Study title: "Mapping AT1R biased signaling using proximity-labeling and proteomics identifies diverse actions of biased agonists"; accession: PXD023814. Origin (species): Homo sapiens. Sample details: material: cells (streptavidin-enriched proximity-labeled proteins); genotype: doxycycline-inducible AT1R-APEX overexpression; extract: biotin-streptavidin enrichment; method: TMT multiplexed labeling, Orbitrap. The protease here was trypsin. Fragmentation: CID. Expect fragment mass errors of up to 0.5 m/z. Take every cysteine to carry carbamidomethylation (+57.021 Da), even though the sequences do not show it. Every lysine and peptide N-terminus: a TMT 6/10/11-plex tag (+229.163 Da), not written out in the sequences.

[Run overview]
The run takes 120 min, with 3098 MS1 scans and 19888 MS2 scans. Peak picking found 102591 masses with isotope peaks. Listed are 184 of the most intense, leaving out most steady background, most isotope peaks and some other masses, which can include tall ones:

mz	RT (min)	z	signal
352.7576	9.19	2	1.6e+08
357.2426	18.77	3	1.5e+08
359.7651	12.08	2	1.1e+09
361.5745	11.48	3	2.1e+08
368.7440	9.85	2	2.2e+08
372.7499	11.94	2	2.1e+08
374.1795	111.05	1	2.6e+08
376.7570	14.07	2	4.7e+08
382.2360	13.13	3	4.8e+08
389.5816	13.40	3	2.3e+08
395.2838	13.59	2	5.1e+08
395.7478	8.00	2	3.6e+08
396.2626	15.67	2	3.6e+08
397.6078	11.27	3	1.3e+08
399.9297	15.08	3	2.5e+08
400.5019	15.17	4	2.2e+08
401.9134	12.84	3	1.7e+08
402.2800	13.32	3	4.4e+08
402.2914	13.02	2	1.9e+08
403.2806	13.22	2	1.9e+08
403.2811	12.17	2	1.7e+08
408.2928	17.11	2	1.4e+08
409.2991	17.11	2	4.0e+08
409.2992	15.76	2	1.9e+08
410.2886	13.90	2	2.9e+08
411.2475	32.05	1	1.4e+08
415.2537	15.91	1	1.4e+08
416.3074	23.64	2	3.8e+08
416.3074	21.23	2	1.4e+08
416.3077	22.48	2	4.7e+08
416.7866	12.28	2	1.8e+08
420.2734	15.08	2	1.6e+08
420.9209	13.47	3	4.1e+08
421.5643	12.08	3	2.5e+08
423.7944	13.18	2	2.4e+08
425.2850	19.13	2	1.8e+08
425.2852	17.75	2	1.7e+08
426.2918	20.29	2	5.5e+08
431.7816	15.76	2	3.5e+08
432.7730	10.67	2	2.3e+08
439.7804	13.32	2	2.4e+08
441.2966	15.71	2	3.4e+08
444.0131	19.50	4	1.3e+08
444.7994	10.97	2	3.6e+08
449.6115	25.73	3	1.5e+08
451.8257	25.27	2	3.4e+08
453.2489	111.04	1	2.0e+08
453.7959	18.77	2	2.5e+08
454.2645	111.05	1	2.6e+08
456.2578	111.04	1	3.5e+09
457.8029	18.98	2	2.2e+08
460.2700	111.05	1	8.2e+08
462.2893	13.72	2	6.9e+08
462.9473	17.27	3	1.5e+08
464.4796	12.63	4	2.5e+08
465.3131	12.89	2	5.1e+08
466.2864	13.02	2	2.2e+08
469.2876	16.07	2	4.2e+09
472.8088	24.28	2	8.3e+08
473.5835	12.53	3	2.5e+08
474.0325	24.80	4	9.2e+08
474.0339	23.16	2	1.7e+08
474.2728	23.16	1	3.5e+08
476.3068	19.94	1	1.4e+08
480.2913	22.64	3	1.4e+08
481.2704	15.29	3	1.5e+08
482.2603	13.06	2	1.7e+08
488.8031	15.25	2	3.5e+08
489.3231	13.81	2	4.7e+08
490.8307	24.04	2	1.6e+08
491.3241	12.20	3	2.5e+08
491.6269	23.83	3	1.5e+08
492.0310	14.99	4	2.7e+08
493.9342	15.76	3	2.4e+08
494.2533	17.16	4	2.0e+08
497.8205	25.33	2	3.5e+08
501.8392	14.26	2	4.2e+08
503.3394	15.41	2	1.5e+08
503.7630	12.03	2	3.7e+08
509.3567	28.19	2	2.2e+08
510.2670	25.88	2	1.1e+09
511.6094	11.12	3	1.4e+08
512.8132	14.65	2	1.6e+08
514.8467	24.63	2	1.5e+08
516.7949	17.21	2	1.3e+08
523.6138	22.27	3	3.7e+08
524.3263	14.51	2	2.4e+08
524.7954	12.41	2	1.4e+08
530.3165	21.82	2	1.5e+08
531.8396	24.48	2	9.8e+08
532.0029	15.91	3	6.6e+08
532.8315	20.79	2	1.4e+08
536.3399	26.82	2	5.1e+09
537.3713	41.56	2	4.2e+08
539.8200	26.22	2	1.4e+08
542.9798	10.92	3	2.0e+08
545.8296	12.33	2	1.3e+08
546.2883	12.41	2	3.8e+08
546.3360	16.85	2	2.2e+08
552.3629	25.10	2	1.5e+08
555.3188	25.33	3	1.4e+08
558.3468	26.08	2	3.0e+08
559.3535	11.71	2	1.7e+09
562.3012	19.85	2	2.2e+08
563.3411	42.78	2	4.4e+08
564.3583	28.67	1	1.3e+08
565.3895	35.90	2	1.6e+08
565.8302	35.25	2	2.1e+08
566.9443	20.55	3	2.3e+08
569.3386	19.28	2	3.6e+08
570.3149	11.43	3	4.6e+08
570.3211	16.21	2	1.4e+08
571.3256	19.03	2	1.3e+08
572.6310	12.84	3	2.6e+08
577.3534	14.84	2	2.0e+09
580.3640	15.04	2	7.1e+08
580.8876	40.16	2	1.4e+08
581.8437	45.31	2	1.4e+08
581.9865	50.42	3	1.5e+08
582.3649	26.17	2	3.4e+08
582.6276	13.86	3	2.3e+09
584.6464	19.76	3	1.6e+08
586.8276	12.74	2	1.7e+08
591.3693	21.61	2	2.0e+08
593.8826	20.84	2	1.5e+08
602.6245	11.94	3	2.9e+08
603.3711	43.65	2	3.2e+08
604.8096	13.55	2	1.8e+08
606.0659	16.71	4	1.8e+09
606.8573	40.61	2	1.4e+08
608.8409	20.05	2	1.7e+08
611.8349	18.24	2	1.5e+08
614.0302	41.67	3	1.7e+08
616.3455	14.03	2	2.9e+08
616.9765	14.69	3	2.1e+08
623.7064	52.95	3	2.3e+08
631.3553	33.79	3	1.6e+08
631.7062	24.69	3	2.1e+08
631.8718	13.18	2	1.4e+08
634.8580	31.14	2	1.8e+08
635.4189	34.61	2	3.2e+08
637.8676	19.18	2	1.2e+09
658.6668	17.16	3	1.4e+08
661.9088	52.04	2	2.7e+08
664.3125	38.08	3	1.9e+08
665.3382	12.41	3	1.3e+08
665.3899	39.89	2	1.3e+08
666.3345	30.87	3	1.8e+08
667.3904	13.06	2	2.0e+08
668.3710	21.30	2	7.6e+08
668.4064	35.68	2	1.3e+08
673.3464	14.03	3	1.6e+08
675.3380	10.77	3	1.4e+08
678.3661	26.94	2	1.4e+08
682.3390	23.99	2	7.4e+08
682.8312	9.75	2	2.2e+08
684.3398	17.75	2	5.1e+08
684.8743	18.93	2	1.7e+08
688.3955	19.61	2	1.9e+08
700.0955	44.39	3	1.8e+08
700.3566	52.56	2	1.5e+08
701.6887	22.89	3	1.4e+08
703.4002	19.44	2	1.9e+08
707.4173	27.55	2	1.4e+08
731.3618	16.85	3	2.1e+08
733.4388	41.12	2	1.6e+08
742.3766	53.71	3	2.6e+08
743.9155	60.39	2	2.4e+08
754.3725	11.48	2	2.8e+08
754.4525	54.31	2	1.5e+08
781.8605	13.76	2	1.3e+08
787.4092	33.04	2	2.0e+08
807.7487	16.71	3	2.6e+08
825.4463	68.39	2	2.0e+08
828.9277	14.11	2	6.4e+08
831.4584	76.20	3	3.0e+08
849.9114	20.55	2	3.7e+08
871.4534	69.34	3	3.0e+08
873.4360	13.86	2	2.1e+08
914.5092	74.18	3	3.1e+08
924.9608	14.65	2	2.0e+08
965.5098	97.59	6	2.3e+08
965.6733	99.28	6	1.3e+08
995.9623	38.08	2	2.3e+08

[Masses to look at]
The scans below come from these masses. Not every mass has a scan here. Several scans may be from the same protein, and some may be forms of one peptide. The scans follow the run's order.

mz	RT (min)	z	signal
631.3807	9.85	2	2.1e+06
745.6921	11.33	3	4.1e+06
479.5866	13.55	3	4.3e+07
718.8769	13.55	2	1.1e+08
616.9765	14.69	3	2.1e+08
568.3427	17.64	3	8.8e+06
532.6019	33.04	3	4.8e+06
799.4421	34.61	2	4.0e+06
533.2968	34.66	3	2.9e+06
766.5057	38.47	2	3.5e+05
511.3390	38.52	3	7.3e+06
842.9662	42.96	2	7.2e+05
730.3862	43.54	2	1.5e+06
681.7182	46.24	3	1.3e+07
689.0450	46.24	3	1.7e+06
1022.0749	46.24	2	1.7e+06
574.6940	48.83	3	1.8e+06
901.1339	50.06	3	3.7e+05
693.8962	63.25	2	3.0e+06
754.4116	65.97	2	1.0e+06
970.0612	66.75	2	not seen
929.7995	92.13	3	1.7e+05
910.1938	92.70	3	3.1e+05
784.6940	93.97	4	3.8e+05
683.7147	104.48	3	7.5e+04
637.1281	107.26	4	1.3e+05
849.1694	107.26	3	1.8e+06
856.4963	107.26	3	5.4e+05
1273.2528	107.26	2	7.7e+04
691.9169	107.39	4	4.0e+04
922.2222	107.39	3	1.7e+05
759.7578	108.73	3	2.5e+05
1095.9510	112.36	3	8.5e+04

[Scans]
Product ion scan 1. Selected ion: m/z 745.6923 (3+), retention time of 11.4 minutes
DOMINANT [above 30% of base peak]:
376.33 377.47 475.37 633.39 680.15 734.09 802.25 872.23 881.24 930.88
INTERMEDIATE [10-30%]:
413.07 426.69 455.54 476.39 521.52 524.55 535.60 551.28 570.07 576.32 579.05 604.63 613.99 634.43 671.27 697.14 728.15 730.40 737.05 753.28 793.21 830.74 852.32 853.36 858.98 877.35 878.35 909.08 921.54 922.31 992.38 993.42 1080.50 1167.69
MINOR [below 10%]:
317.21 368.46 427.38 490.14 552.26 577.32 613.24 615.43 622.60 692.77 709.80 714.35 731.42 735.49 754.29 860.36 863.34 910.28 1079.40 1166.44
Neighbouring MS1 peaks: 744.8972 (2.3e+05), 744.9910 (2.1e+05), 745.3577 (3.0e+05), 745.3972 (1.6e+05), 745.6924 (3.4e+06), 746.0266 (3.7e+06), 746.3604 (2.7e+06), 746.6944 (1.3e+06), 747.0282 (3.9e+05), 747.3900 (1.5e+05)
Hits:
* SPHSDVGCSSDEDGTVK (0.99)
Explained peaks: {"376.33": "y1", "475.37": "y2", "576.32": "y3", "633.39": "y4", "877.35": "y6", "992.38": "y7", "1079.40": "y8", "1166.44": "y9", "692.77": "y11(2+)", "317.21": "b1", "551.28": "b3", "753.28": "b5", "852.32": "b6", "426.69": "b6(2+)", "455.54": "b7(2+)", "535.60": "b8(2+)", "579.05": "b9(2+)", "622.60": "b10(2+)", "680.15": "b11(2+)", "802.25": "b13(2+)", "830.74": "b14(2+)", "881.24": "b15(2+)", "930.88": "b16(2+)", "615.43": "y4-H2O", "730.40": "y5-H2O", "860.36": "y6-NH3", "613.24": "b10-H2O(2+)", "921.54": "b16-H2O(2+)", "735.49": "b12-H2O(2+) or b5-H2O", "476.39": "y2+i", "552.26": "b3+i", "577.32": "y3+i", "634.43": "y4+i", "853.36": "b6+i", "878.35": "y6+i"}

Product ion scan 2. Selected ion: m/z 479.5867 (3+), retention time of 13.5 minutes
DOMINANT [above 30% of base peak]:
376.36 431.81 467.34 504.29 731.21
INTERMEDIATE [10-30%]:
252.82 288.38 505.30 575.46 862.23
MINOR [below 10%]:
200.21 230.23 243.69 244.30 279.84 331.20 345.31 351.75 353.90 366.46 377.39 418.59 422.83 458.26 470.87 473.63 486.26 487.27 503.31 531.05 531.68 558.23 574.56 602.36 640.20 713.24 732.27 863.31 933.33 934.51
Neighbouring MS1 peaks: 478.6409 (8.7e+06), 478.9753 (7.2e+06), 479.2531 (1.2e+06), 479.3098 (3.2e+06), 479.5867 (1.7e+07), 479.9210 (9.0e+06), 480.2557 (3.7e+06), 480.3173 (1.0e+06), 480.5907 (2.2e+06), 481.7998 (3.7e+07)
Hits:
* GDAEEMAQK (0.99)
Explained peaks: {"376.36": "y1", "504.29": "y2", "252.82": "y2(2+)", "575.46": "y3", "288.38": "y3(2+)", "353.90": "y4(2+)", "602.36": "b4", "731.21": "b5", "366.46": "b5(2+)", "862.23": "b6", "431.81": "b6(2+)", "933.33": "b7", "467.34": "b7(2+)", "487.27": "y2-NH3", "422.83": "b6-H2O(2+)", "458.26": "b7-H2O(2+)", "377.39": "y1+i", "505.30": "y2+i", "732.27": "b5+i", "863.31": "b6+i", "934.51": "b7+i"}

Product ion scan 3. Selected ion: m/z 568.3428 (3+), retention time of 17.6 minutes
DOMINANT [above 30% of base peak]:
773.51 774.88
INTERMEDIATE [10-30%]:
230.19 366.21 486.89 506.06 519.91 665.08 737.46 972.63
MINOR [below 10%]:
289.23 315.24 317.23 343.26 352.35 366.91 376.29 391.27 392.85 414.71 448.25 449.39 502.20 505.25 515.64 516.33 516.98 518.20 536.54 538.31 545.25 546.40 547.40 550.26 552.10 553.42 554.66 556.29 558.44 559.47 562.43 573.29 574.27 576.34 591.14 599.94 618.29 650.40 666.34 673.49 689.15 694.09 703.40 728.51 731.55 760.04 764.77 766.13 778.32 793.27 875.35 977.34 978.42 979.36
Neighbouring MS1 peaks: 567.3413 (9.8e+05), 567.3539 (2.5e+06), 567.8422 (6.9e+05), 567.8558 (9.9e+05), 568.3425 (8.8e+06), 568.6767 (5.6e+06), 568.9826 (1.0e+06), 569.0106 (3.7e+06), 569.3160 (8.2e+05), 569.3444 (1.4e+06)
Hits:
* SGKPPICEK (0.99)
Explained peaks: {"376.29": "y1", "505.25": "y2", "778.32": "y4", "875.35": "y5", "972.63": "y6", "486.89": "y6(2+)", "694.09": "y8(2+)", "317.23": "b1", "731.55": "b3", "366.21": "b3(2+)", "414.71": "b4(2+)", "519.91": "b6(2+)", "599.94": "b7(2+)"}

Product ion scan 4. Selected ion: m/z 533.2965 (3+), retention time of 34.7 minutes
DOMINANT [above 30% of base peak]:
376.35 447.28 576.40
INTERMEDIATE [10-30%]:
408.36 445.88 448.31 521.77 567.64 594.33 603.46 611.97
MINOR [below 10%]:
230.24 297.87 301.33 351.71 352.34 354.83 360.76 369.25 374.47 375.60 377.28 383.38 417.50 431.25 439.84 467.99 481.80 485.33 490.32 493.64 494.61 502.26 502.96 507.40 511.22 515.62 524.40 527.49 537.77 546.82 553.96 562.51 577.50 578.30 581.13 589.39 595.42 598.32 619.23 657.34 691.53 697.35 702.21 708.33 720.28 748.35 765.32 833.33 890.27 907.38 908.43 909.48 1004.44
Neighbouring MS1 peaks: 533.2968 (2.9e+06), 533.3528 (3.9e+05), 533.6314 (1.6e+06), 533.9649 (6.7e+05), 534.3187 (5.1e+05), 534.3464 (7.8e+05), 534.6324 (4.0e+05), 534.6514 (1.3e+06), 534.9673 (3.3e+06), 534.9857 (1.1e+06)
Hits:
* GCTATLGNFAK (0.99)
Explained peaks: {"376.35": "y1", "447.28": "y2", "594.33": "y3", "708.33": "y4", "765.32": "y5", "439.84": "y6(2+)", "619.23": "b4", "720.28": "b5", "360.76": "b5(2+)", "833.33": "b6", "445.88": "b7(2+)", "1004.44": "b8", "611.97": "b10(2+)", "408.36": "b6-H2O(2+)", "576.40": "y9(2+) or b9(2+)", "377.28": "y1+i", "448.31": "y2+i", "595.42": "y3+i"}

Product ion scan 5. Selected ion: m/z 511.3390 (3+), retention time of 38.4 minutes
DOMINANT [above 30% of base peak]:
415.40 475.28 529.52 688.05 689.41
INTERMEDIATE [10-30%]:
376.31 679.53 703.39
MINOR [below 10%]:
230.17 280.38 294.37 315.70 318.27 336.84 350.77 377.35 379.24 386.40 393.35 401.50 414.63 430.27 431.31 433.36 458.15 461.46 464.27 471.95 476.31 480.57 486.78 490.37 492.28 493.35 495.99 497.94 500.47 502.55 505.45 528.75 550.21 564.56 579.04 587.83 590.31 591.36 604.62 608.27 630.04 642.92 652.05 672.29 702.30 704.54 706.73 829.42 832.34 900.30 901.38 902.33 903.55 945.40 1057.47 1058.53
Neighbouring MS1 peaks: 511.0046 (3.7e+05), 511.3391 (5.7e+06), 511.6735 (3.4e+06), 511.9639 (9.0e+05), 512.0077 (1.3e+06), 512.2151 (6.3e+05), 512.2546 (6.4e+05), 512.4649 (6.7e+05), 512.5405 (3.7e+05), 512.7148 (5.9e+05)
Hits:
* KIELDVK (0.99)
Explained peaks: {"376.31": "y1", "475.28": "y2", "590.31": "y3", "703.39": "y4", "832.34": "y5", "945.40": "y6", "294.37": "b1(2+)", "350.77": "b2(2+)", "415.40": "b3(2+)", "471.95": "b4(2+)", "1057.47": "b5", "529.52": "b5(2+)", "579.04": "b6(2+)", "505.45": "prec-H2O(3+)", "377.35": "y1+i", "476.31": "y2+i", "591.36": "y3+i", "704.54": "y4+i", "1058.53": "b5+i"}

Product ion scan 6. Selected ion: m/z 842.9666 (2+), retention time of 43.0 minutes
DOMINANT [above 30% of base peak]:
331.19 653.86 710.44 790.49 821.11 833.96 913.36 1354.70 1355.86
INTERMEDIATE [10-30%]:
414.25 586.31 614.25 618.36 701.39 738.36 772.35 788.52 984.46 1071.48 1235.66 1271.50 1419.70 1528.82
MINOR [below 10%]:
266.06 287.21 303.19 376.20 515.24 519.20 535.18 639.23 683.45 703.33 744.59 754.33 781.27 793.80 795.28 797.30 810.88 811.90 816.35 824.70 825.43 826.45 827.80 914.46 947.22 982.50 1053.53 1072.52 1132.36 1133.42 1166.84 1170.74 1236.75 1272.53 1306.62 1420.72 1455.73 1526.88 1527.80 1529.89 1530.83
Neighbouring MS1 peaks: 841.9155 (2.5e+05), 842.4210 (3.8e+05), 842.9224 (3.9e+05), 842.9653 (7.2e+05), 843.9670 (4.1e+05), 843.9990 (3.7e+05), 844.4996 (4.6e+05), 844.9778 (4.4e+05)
Hits:
* TPSVSAPLALSCPR (0.99)
Explained peaks: {"519.20": "y4", "703.33": "y6", "816.35": "y7", "913.36": "y8", "984.46": "y9", "1071.48": "y10", "1354.70": "y13", "331.19": "b1", "515.24": "b3", "614.25": "b4", "701.39": "b5", "772.35": "b6", "982.50": "b8", "1053.53": "b9", "683.45": "b5-H2O", "754.33": "b6-H2O", "1235.66": "b11-H2O", "303.19": "a1", "586.31": "a4", "833.96": "prec-H2O(2+)", "914.46": "y8+i", "1072.52": "y10+i", "1236.75": "b11-H2O+i", "1355.86": "y13+i"}

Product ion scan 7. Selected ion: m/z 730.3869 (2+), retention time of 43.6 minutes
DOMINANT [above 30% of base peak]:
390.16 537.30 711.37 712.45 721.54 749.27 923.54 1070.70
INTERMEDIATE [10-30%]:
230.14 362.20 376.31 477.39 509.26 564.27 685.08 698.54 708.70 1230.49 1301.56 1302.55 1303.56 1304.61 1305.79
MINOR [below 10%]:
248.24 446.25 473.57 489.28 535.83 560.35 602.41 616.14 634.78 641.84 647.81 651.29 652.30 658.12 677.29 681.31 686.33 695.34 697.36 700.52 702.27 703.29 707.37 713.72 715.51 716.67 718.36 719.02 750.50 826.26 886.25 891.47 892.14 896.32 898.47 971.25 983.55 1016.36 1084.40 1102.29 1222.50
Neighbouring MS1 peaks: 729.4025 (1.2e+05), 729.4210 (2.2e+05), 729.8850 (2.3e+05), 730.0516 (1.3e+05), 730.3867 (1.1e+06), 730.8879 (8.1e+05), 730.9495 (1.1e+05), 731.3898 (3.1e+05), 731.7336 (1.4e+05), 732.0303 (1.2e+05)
Hits:
* CFPDFSTK (0.99)
Explained peaks: {"376.31": "y1", "477.39": "y2", "564.27": "y3", "711.37": "y4", "923.54": "y6", "1070.70": "y7", "535.83": "y7(2+)", "390.16": "b1", "537.30": "b2", "749.27": "b4", "896.32": "b5", "983.55": "b6", "1084.40": "b7", "362.20": "a1", "509.26": "a2", "721.54": "prec-H2O(2+)", "712.45": "y4+i"}

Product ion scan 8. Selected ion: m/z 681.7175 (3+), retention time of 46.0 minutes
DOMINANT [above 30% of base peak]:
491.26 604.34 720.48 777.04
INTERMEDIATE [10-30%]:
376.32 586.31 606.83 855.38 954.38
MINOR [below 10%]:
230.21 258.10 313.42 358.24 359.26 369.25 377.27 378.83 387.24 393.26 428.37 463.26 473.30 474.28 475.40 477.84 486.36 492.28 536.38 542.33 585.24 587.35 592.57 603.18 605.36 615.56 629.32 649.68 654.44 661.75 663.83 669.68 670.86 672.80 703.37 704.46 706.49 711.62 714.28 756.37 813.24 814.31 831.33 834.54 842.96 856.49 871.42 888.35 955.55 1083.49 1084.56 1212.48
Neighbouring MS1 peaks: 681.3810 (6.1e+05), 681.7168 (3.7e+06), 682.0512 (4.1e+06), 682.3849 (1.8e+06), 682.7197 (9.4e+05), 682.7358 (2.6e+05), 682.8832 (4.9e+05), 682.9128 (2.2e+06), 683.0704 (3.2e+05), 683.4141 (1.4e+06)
Hits:
* EPTQAVVEEQVLDK (0.99)
Explained peaks: {"376.32": "y1", "491.26": "y2", "604.34": "y3", "703.37": "y4", "756.37": "b5", "855.38": "b6", "954.38": "b7", "477.84": "b7(2+)", "1083.49": "b8", "542.33": "b8(2+)", "606.83": "b9(2+)", "720.48": "b11(2+)", "777.04": "b12(2+)", "834.54": "b13(2+)", "473.30": "y2-H2O", "377.27": "y1+i", "474.28": "y2-H2O+i", "492.28": "y2+i", "605.36": "y3+i", "704.46": "y4+i", "856.49": "b6+i", "955.55": "b7+i", "1084.56": "b8+i"}

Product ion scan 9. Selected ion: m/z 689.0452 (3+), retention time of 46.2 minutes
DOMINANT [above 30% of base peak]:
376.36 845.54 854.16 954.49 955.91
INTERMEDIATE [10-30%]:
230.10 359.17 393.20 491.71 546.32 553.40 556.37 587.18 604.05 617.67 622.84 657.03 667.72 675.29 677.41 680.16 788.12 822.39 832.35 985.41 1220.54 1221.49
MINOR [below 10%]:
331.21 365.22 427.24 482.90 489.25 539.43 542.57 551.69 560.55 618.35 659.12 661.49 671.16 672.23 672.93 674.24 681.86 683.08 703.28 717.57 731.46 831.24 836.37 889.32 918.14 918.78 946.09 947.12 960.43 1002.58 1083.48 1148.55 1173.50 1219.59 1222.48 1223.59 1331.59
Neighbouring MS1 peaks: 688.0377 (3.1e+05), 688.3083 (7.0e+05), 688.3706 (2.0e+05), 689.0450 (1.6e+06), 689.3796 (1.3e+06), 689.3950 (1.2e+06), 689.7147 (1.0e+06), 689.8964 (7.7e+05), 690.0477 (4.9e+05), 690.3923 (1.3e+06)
Against scan 8, this peptide measures about 21.98 Da heavier. Recurring here: scan 8's b7, y1 and y4. Moved by the same mass, divided by the ion's charge: scan 8's b8(2+) to 553.40, b9(2+) to 617.67, b11(2+) to 731.46, b12(2+) to 788.12, b13(2+) to 845.54.
Hits:
* EPTQAVVEEQVLDK + a sodium ion in place of a proton (+21.982 Da) (site open) (0.90)
Explained peaks: {"376.36": "y1", "703.28": "y4", "960.43": "y6", "556.37": "y7(2+)", "854.16": "y13(2+)", "359.17": "b1", "954.49": "b7", "553.40": "b8(2+)", "617.67": "b9(2+)", "731.46": "b11(2+)", "788.12": "b12(2+)", "845.54": "b13(2+)", "587.18": "y3-NH3", "672.93": "b10-H2O(2+)", "836.37": "b13-H2O(2+)", "331.21": "a1", "681.86": "b10(2+) or y10-H2O(2+)"}

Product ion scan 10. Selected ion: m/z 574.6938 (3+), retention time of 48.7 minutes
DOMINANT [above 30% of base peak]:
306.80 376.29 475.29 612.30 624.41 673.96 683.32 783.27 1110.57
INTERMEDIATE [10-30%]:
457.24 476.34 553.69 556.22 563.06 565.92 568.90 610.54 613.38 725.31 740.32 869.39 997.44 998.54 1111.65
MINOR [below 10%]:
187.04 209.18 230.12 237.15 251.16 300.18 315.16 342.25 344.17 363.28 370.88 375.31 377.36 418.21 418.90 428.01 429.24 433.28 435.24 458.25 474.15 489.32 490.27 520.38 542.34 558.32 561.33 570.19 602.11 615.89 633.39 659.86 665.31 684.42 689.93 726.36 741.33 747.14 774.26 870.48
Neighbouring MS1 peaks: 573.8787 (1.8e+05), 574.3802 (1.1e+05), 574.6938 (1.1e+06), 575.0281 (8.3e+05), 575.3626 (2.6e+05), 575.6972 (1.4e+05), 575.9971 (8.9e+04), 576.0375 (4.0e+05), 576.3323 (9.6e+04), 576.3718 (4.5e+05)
Hits:
* NILIGEQLHVK (0.99)
Explained peaks: {"376.29": "y1", "475.29": "y2", "612.30": "y3", "306.80": "y3(2+)", "725.31": "y4", "363.28": "y4(2+)", "520.38": "y7(2+)", "633.39": "y9(2+)", "689.93": "y10(2+)", "344.17": "b1", "457.24": "b2", "570.19": "b3", "683.32": "b4", "740.32": "b5", "869.39": "b6", "435.24": "b6(2+)", "997.44": "b7", "1110.57": "b8", "556.22": "b8(2+)", "624.41": "b9(2+)", "673.96": "b10(2+)", "542.34": "a3", "568.90": "prec-H2O(3+)", "377.36": "y1+i", "476.34": "y2+i", "613.38": "y3+i", "684.42": "b4+i", "726.36": "y4+i", "741.33": "b5+i", "870.48": "b6+i", "998.54": "b7+i", "1111.65": "b8+i"}

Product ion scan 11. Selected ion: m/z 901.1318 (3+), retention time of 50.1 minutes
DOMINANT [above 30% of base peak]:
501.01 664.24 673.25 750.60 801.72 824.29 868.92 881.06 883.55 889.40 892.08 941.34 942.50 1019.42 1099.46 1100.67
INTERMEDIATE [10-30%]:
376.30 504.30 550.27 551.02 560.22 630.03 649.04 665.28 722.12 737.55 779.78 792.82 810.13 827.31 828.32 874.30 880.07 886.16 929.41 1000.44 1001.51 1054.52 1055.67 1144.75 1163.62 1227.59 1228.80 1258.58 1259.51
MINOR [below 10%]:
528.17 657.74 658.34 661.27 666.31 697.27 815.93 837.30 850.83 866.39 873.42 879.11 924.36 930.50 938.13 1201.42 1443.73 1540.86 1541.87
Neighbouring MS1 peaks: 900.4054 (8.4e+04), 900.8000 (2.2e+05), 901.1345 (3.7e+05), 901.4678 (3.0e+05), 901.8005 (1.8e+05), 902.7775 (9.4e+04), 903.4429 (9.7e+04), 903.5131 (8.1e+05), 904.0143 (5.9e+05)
Hits:
* SDQLQQAVQSQGFINYCQK as its M+1 isotope (0.45)
* SDQLQQAVQ(+0.98)SQGFINYCQK (0.15)
* SDQLQQAVQSQ(+0.98)GFINYCQK (0.10)
* SDQLQQ(+0.98)AVQSQGFINYCQK (0.10)
Explained peaks (first sequence): {"376.30": "y1", "504.30": "y2", "664.24": "y3", "827.31": "y4", "941.34": "y5", "1054.52": "y6", "528.17": "y6(2+)", "1201.42": "y7", "1258.58": "y8", "630.03": "y8(2+)", "737.55": "y10(2+)", "801.72": "y11(2+)", "850.83": "y12(2+)", "560.22": "b3", "673.25": "b4", "929.41": "b6", "1000.44": "b7", "550.27": "b8(2+)", "1227.59": "b9", "658.34": "b10(2+)", "722.12": "b11(2+)", "750.60": "b12(2+)", "824.29": "b13(2+)", "1019.42": "b16(2+)", "924.36": "y5-NH3", "1099.46": "b8 or b17(2+)", "665.28": "y3+i", "828.32": "y4+i", "930.50": "b6+i", "942.50": "y5+i", "1001.51": "b7+i"}

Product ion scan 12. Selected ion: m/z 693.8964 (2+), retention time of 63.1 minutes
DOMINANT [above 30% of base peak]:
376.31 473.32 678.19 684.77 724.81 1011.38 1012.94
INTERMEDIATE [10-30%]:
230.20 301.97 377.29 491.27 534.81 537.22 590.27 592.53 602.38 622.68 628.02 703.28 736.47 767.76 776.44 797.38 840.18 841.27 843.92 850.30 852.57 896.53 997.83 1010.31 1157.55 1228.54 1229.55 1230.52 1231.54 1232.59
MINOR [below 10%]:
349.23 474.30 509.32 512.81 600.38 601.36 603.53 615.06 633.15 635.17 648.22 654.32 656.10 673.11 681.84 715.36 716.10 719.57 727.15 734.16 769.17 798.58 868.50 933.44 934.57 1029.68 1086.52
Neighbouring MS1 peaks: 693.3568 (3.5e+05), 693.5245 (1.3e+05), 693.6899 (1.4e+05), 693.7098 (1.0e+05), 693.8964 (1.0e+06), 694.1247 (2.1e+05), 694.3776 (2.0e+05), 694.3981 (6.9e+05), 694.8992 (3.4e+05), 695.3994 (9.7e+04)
Hits:
* FCFLVDK (0.99)
Explained peaks: {"376.31": "y1", "491.27": "y2", "590.27": "y3", "703.28": "y4", "850.30": "y5", "1010.31": "y6", "537.22": "b2", "797.38": "b4", "896.53": "b5", "1011.38": "b6", "473.32": "y2-H2O", "349.23": "a1", "509.32": "a2", "656.10": "a3", "684.77": "prec-H2O(2+)"}

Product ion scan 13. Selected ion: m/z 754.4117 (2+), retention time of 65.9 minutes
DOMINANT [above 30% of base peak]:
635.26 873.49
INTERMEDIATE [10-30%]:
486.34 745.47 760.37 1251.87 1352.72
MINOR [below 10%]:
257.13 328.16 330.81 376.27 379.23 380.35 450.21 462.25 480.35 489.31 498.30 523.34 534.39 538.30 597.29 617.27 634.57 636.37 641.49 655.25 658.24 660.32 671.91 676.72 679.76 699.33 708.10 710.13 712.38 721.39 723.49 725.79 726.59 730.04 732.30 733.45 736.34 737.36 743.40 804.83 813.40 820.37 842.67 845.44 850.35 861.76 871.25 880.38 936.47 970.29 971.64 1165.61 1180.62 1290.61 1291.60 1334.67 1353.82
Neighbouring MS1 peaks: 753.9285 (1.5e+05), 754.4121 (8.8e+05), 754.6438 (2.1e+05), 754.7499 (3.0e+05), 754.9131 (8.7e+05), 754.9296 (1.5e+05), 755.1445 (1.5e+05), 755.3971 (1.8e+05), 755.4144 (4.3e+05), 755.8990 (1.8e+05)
Hits:
* GYFYIPPLATH (0.99)
Explained peaks: {"257.13": "y2", "328.16": "y3", "538.30": "y5", "635.26": "y6", "450.21": "b2", "597.29": "b3", "760.37": "b4", "873.49": "b5", "1180.62": "b8", "1352.72": "b10", "617.27": "y6-H2O", "1334.67": "b10-H2O", "732.30": "a4", "845.44": "a5", "745.47": "prec-H2O(2+)", "636.37": "y6+i", "1353.82": "b10+i"}

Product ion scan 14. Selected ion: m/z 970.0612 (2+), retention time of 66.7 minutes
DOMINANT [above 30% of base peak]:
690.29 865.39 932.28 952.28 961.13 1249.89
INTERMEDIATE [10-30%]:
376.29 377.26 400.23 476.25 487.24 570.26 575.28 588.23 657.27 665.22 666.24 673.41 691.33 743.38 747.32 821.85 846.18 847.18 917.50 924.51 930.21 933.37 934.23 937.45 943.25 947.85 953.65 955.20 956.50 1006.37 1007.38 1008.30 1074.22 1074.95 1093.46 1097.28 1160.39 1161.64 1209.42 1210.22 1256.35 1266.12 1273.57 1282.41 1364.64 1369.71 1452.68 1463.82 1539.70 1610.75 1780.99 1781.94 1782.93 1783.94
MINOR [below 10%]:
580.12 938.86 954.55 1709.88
Hits:
* FVVDGVEVSITTSK (0.99)
Explained peaks: {"376.29": "y1", "665.22": "y4", "865.39": "y6", "1093.46": "y8", "1249.89": "y10", "1364.64": "y11", "1463.82": "y12", "476.25": "b2", "575.28": "b3", "690.29": "b4", "747.32": "b5", "846.18": "b6", "961.13": "prec-H2O(2+)", "666.24": "y4+i", "691.33": "b4+i"}

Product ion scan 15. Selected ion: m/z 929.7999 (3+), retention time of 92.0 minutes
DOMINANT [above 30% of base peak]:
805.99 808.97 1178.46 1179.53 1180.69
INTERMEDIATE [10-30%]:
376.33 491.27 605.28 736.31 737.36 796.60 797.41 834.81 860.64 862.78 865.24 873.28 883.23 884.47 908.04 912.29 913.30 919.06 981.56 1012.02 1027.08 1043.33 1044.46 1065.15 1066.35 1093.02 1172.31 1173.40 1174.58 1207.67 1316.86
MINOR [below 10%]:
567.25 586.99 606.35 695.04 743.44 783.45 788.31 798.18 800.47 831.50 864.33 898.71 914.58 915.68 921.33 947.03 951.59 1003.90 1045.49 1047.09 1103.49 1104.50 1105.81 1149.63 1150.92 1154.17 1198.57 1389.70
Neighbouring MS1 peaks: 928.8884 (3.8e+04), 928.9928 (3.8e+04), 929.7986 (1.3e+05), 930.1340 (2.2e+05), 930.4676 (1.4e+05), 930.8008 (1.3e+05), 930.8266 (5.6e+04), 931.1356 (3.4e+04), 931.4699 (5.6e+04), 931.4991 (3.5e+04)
Hits:
* LMSSNSTDLPLNIECFMNDK (0.98)
Explained peaks: {"376.33": "y1", "491.27": "y2", "605.28": "y3", "736.31": "y4", "883.23": "y5", "1043.33": "y6", "1172.31": "y7", "1178.46": "b9", "695.04": "b11(2+)", "873.28": "b14(2+)", "865.24": "y5-H2O", "606.35": "y3+i", "1044.46": "y6+i"}

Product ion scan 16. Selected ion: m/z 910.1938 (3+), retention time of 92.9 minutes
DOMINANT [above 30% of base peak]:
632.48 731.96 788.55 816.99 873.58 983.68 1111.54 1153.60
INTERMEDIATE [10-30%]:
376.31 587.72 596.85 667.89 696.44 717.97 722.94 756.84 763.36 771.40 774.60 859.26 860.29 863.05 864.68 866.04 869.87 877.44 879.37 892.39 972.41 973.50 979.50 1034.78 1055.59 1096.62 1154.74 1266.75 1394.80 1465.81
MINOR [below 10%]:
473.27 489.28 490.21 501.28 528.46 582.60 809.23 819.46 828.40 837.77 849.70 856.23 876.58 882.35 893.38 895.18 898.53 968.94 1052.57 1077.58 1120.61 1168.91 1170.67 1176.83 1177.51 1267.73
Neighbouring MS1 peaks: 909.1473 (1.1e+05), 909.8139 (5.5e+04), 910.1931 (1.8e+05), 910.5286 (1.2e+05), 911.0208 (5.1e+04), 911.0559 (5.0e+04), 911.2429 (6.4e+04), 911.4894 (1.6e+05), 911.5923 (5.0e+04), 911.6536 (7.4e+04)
Hits:
* RDELLAQHAAGALGLPDLVAVLTR (0.99)
Explained peaks: {"771.40": "y7", "983.68": "y9", "1096.62": "y10", "1153.60": "y11", "1266.75": "y12", "1394.80": "y14", "1465.81": "y15", "837.77": "y17(2+)", "501.28": "b2", "1055.59": "b7", "528.46": "b7(2+)", "596.85": "b8(2+)", "632.48": "b9(2+)", "667.89": "b10(2+)", "696.44": "b11(2+)", "731.96": "b12(2+)", "788.55": "b13(2+)", "816.99": "b14(2+)", "873.58": "b15(2+)", "582.60": "b15(3+)", "979.50": "b17(2+)", "1170.67": "b21(2+)", "722.94": "b12-H2O(2+)", "864.68": "b15-H2O(2+)", "473.27": "a2", "1154.74": "y11+i", "1267.73": "y12+i"}

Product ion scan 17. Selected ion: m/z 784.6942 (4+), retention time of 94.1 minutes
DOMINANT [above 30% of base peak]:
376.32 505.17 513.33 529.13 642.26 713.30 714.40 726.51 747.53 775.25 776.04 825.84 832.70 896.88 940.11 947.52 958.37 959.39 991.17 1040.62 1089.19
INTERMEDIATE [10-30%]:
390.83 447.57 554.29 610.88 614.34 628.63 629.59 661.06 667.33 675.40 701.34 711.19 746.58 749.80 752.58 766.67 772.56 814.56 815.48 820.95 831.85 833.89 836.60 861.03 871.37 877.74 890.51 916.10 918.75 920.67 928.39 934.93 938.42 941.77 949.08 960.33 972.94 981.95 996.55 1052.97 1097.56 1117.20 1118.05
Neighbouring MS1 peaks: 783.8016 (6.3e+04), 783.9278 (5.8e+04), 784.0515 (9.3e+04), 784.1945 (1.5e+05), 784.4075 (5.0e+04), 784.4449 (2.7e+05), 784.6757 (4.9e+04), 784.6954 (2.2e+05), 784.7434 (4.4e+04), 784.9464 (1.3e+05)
Hits:
* IGEIATGSPVSTELGHVLIEISSTHK as its M+2 isotope (0.99)
Explained peaks: {"376.32": "y1", "513.33": "y2", "614.34": "y3", "701.34": "y4", "831.85": "y13(2+)", "896.88": "y14(2+)", "947.52": "y15(2+)", "529.13": "b3", "642.26": "b4", "713.30": "b5", "814.56": "b6", "871.37": "b7", "958.37": "b8", "1052.97": "b19(2+)", "1117.20": "b20(2+)"}

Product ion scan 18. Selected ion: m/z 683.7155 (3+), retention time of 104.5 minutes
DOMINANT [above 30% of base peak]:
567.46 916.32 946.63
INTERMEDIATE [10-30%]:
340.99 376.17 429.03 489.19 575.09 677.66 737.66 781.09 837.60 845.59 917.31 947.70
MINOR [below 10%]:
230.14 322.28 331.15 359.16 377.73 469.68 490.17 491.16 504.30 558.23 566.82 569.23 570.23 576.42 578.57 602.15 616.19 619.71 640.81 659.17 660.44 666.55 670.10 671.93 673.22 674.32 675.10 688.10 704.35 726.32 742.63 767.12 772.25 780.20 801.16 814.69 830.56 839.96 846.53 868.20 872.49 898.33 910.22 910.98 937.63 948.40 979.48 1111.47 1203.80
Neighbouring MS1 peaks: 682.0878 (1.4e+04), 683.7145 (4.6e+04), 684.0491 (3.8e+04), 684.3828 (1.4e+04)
Hits: none found

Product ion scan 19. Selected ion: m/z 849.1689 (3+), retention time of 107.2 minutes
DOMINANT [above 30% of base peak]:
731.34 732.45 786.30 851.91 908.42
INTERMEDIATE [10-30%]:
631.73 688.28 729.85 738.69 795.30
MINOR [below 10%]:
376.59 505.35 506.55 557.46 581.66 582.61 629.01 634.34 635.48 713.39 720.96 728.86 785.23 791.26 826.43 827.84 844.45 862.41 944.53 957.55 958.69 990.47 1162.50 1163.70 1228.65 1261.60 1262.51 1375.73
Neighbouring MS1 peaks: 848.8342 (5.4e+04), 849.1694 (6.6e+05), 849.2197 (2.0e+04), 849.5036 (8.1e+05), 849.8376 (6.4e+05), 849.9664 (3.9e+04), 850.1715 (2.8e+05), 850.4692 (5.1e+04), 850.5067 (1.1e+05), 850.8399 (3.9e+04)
Hits:
* TLLSFAQGDVITLLIPEEK (0.99)
Explained peaks: {"505.35": "y2", "634.34": "y3", "731.34": "y4", "957.55": "y6", "631.73": "b10(2+)", "688.28": "b11(2+)", "738.69": "b12(2+)", "795.30": "b13(2+)", "851.91": "b14(2+)", "908.42": "b15(2+)", "826.43": "y5-H2O", "786.30": "b13-H2O(2+)", "729.85": "b12-H2O(2+) or b12-NH3(2+)", "732.45": "y4+i", "958.69": "y6+i"}

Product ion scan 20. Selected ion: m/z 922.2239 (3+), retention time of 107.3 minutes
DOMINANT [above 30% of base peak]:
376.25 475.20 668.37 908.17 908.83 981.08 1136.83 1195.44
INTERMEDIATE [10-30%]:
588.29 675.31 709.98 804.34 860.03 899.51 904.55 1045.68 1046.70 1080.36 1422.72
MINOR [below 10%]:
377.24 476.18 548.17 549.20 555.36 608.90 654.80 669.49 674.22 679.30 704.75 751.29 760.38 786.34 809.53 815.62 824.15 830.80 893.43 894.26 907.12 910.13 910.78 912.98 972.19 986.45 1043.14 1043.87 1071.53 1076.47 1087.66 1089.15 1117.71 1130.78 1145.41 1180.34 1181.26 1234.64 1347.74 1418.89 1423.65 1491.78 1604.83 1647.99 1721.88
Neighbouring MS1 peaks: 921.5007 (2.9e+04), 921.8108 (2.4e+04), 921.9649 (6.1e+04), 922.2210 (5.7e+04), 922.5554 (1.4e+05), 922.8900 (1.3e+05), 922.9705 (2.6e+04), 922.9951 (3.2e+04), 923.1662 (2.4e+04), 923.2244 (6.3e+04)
Hits:
* VLLLPPDVSALATQAEIESIVK (0.99)
Explained peaks: {"376.25": "y1", "475.20": "y2", "588.29": "y3", "675.31": "y4", "804.34": "y5", "1117.71": "y8", "555.36": "b3", "668.37": "b4", "1076.47": "b8", "1234.64": "b10", "1347.74": "b11", "1418.89": "b12", "709.98": "b12(2+)", "760.38": "b13(2+)", "1647.99": "b14", "860.03": "b15(2+)", "981.08": "b17(2+)", "1045.68": "b18(2+)", "1089.15": "b19(2+)", "1195.44": "b21(2+)", "786.34": "y5-H2O", "899.51": "y6-H2O", "815.62": "b14-H2O(2+)", "972.19": "b17-H2O(2+)", "1136.83": "b20-H2O(2+)", "674.22": "b11(2+) or y10(2+)", "377.24": "y1+i", "476.18": "y2+i", "669.49": "b4+i"}

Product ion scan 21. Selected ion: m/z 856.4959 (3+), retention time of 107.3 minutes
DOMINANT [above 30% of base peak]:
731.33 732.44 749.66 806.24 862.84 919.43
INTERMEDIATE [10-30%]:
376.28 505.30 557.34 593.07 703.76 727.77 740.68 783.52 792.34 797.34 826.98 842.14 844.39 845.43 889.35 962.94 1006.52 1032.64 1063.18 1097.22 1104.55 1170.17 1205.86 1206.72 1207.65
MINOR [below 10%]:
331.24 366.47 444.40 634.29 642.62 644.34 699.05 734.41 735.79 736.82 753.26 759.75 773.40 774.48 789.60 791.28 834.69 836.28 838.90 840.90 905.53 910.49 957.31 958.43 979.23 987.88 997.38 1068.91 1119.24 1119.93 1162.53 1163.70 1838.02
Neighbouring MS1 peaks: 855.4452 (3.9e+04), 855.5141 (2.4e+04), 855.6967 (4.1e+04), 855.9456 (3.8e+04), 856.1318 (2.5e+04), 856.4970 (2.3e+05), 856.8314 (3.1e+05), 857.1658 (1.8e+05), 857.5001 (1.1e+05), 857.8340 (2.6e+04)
Hits: unidentified

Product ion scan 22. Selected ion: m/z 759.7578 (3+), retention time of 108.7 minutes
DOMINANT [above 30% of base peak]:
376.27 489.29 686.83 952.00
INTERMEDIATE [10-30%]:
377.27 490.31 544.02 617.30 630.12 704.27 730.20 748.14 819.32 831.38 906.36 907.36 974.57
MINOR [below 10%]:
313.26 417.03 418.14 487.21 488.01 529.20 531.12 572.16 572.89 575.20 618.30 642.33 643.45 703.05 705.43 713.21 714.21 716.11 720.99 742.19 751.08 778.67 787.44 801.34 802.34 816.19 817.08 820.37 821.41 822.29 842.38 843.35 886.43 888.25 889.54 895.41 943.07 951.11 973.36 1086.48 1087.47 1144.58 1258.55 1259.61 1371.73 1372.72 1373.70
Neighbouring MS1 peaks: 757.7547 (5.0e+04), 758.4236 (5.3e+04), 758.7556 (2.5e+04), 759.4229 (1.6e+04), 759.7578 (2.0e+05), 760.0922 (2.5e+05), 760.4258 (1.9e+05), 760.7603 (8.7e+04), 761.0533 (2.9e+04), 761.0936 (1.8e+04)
Hits:
* WLLAEMLGDLSDSQLK (0.99)
Explained peaks: {"376.27": "y1", "489.29": "y2", "617.30": "y3", "704.27": "y4", "819.32": "y5", "906.36": "y6", "529.20": "b2", "642.33": "b3", "713.21": "b4", "842.38": "b5", "973.36": "b6", "1086.48": "b7", "572.16": "b8(2+)", "1258.55": "b9", "630.12": "b9(2+)", "1371.73": "b10", "686.83": "b10(2+)", "730.20": "b11(2+)", "787.44": "b12(2+)", "831.38": "b13(2+)", "895.41": "b14(2+)", "801.34": "y5-H2O", "886.43": "b14-NH3(2+) or b14-H2O(2+)", "377.27": "y1+i", "490.31": "y2+i", "618.30": "y3+i", "705.43": "y4+i", "820.37": "y5+i", "843.35": "b5+i"}

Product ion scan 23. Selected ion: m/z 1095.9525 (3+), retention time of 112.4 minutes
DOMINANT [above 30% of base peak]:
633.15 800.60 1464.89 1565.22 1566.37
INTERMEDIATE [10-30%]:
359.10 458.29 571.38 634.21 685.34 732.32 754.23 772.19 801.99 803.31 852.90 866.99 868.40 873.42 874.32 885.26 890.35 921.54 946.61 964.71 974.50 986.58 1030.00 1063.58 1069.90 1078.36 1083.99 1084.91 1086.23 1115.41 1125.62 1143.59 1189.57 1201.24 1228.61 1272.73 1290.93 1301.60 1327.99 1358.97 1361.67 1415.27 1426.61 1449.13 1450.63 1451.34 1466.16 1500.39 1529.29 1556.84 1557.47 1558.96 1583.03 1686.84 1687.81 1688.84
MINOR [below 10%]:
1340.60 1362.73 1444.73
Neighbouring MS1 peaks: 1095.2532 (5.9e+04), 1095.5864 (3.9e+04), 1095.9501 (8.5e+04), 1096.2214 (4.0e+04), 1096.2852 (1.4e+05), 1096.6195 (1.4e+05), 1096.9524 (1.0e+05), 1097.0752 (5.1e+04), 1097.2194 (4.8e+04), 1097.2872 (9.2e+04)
Hits:
* EVLNSITELSEIEPNVFLRPFLEVIR (0.99)
Explained peaks: {"873.42": "y7", "800.60": "y13(2+)", "921.54": "y15(2+)", "1030.00": "y17(2+)", "1086.23": "y18(2+)", "1201.24": "y20(2+)", "1415.27": "y24(2+)", "359.10": "b1", "458.29": "b2", "571.38": "b3", "685.34": "b4", "1115.41": "b8", "1228.61": "b9", "1444.73": "b11", "1686.84": "b13", "1556.84": "b25(2+)", "1125.62": "y9-NH3", "1272.73": "y10-NH3", "868.40": "b6-NH3", "1426.61": "b11-H2O", "1063.58": "b17-H2O(2+)", "874.32": "y7+i", "1687.81": "b13+i"}

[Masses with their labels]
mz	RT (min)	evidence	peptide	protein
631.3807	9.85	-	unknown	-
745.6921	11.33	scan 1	SPHSDVGCSSDEDGTVK	ROR1
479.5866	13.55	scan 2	GDAEEMAQK	EPB41L2
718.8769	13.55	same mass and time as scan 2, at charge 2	GDAEEMAQK	EPB41L2
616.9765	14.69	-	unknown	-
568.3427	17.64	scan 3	SGKPPICEK	CD46
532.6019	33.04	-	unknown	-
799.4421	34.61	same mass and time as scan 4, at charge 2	GCTATLGNFAK	RPS2
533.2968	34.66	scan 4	GCTATLGNFAK	RPS2
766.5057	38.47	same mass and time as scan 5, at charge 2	KIELDVK	BAIAP2L1
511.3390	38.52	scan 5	KIELDVK	BAIAP2L1
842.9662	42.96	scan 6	TPSVSAPLALSCPR	LIMD1
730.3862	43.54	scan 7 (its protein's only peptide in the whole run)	CFPDFSTK	SLC44A5 (rests on one peptide)
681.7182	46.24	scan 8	EPTQAVVEEQVLDK	EPB41L2
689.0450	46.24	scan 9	EPTQAVVEEQVLDK with a sodium ion in place of a proton (+21.982 Da); the site is not settled	EPB41L2
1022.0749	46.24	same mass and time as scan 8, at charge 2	EPTQAVVEEQVLDK	EPB41L2
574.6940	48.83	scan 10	NILIGEQLHVK	ROR1
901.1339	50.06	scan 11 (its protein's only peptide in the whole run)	SDQLQQAVQSQGFINYCQK as its M+1 isotope (only a guess)	SEC31A, if the peptide is right (rests on one peptide)
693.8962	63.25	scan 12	FCFLVDK	BAIAP2L1
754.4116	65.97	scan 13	GYFYIPPLATH	CD46
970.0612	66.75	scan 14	FVVDGVEVSITTSK	STK10
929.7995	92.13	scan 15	LMSSNSTDLPLNIECFMNDK	HSPH1
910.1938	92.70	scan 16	RDELLAQHAAGALGLPDLVAVLTR	EPPK1
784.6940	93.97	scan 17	IGEIATGSPVSTELGHVLIEISSTHK as its M+2 isotope	BAIAP2L1
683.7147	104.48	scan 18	unknown	-
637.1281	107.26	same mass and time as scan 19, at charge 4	TLLSFAQGDVITLLIPEEK	BAIAP2L1
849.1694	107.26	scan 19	TLLSFAQGDVITLLIPEEK	BAIAP2L1
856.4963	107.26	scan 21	unknown	-
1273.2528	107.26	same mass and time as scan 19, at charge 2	TLLSFAQGDVITLLIPEEK	BAIAP2L1
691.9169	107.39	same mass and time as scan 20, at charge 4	VLLLPPDVSALATQAEIESIVK	RTN4
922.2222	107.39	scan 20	VLLLPPDVSALATQAEIESIVK	RTN4
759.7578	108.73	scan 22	WLLAEMLGDLSDSQLK	EIF3K
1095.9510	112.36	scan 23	EVLNSITELSEIEPNVFLRPFLEVIR	GBF1

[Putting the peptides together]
- Scans 1 and 10: 2 peptides of Inactive tyrosine-protein kinase transmembrane receptor ROR1 (ROR1, Q01973). These scans cover residues 568-584 and 620-630 of its 937 residues.
- Scans 2, 8 and 9: 2 peptides of Band 4.1-like protein 2 (EPB41L2, O43491). These scans cover residues 101-114 and 127-135 of its 1005 residues.
- Scans 3 and 13: 2 peptides of Membrane cofactor protein (CD46, P15529). These scans cover residues 67-77 and 151-159 of its 392 residues.
- Scans 5, 12, 17 and 19: 4 peptides of BAR/IMD domain-containing adapter protein 2-like 1 (BAIAP2L1, Q9UHR4). These scans cover residues 58-83, 107-113, 193-199 and 357-375 of its 511 residues.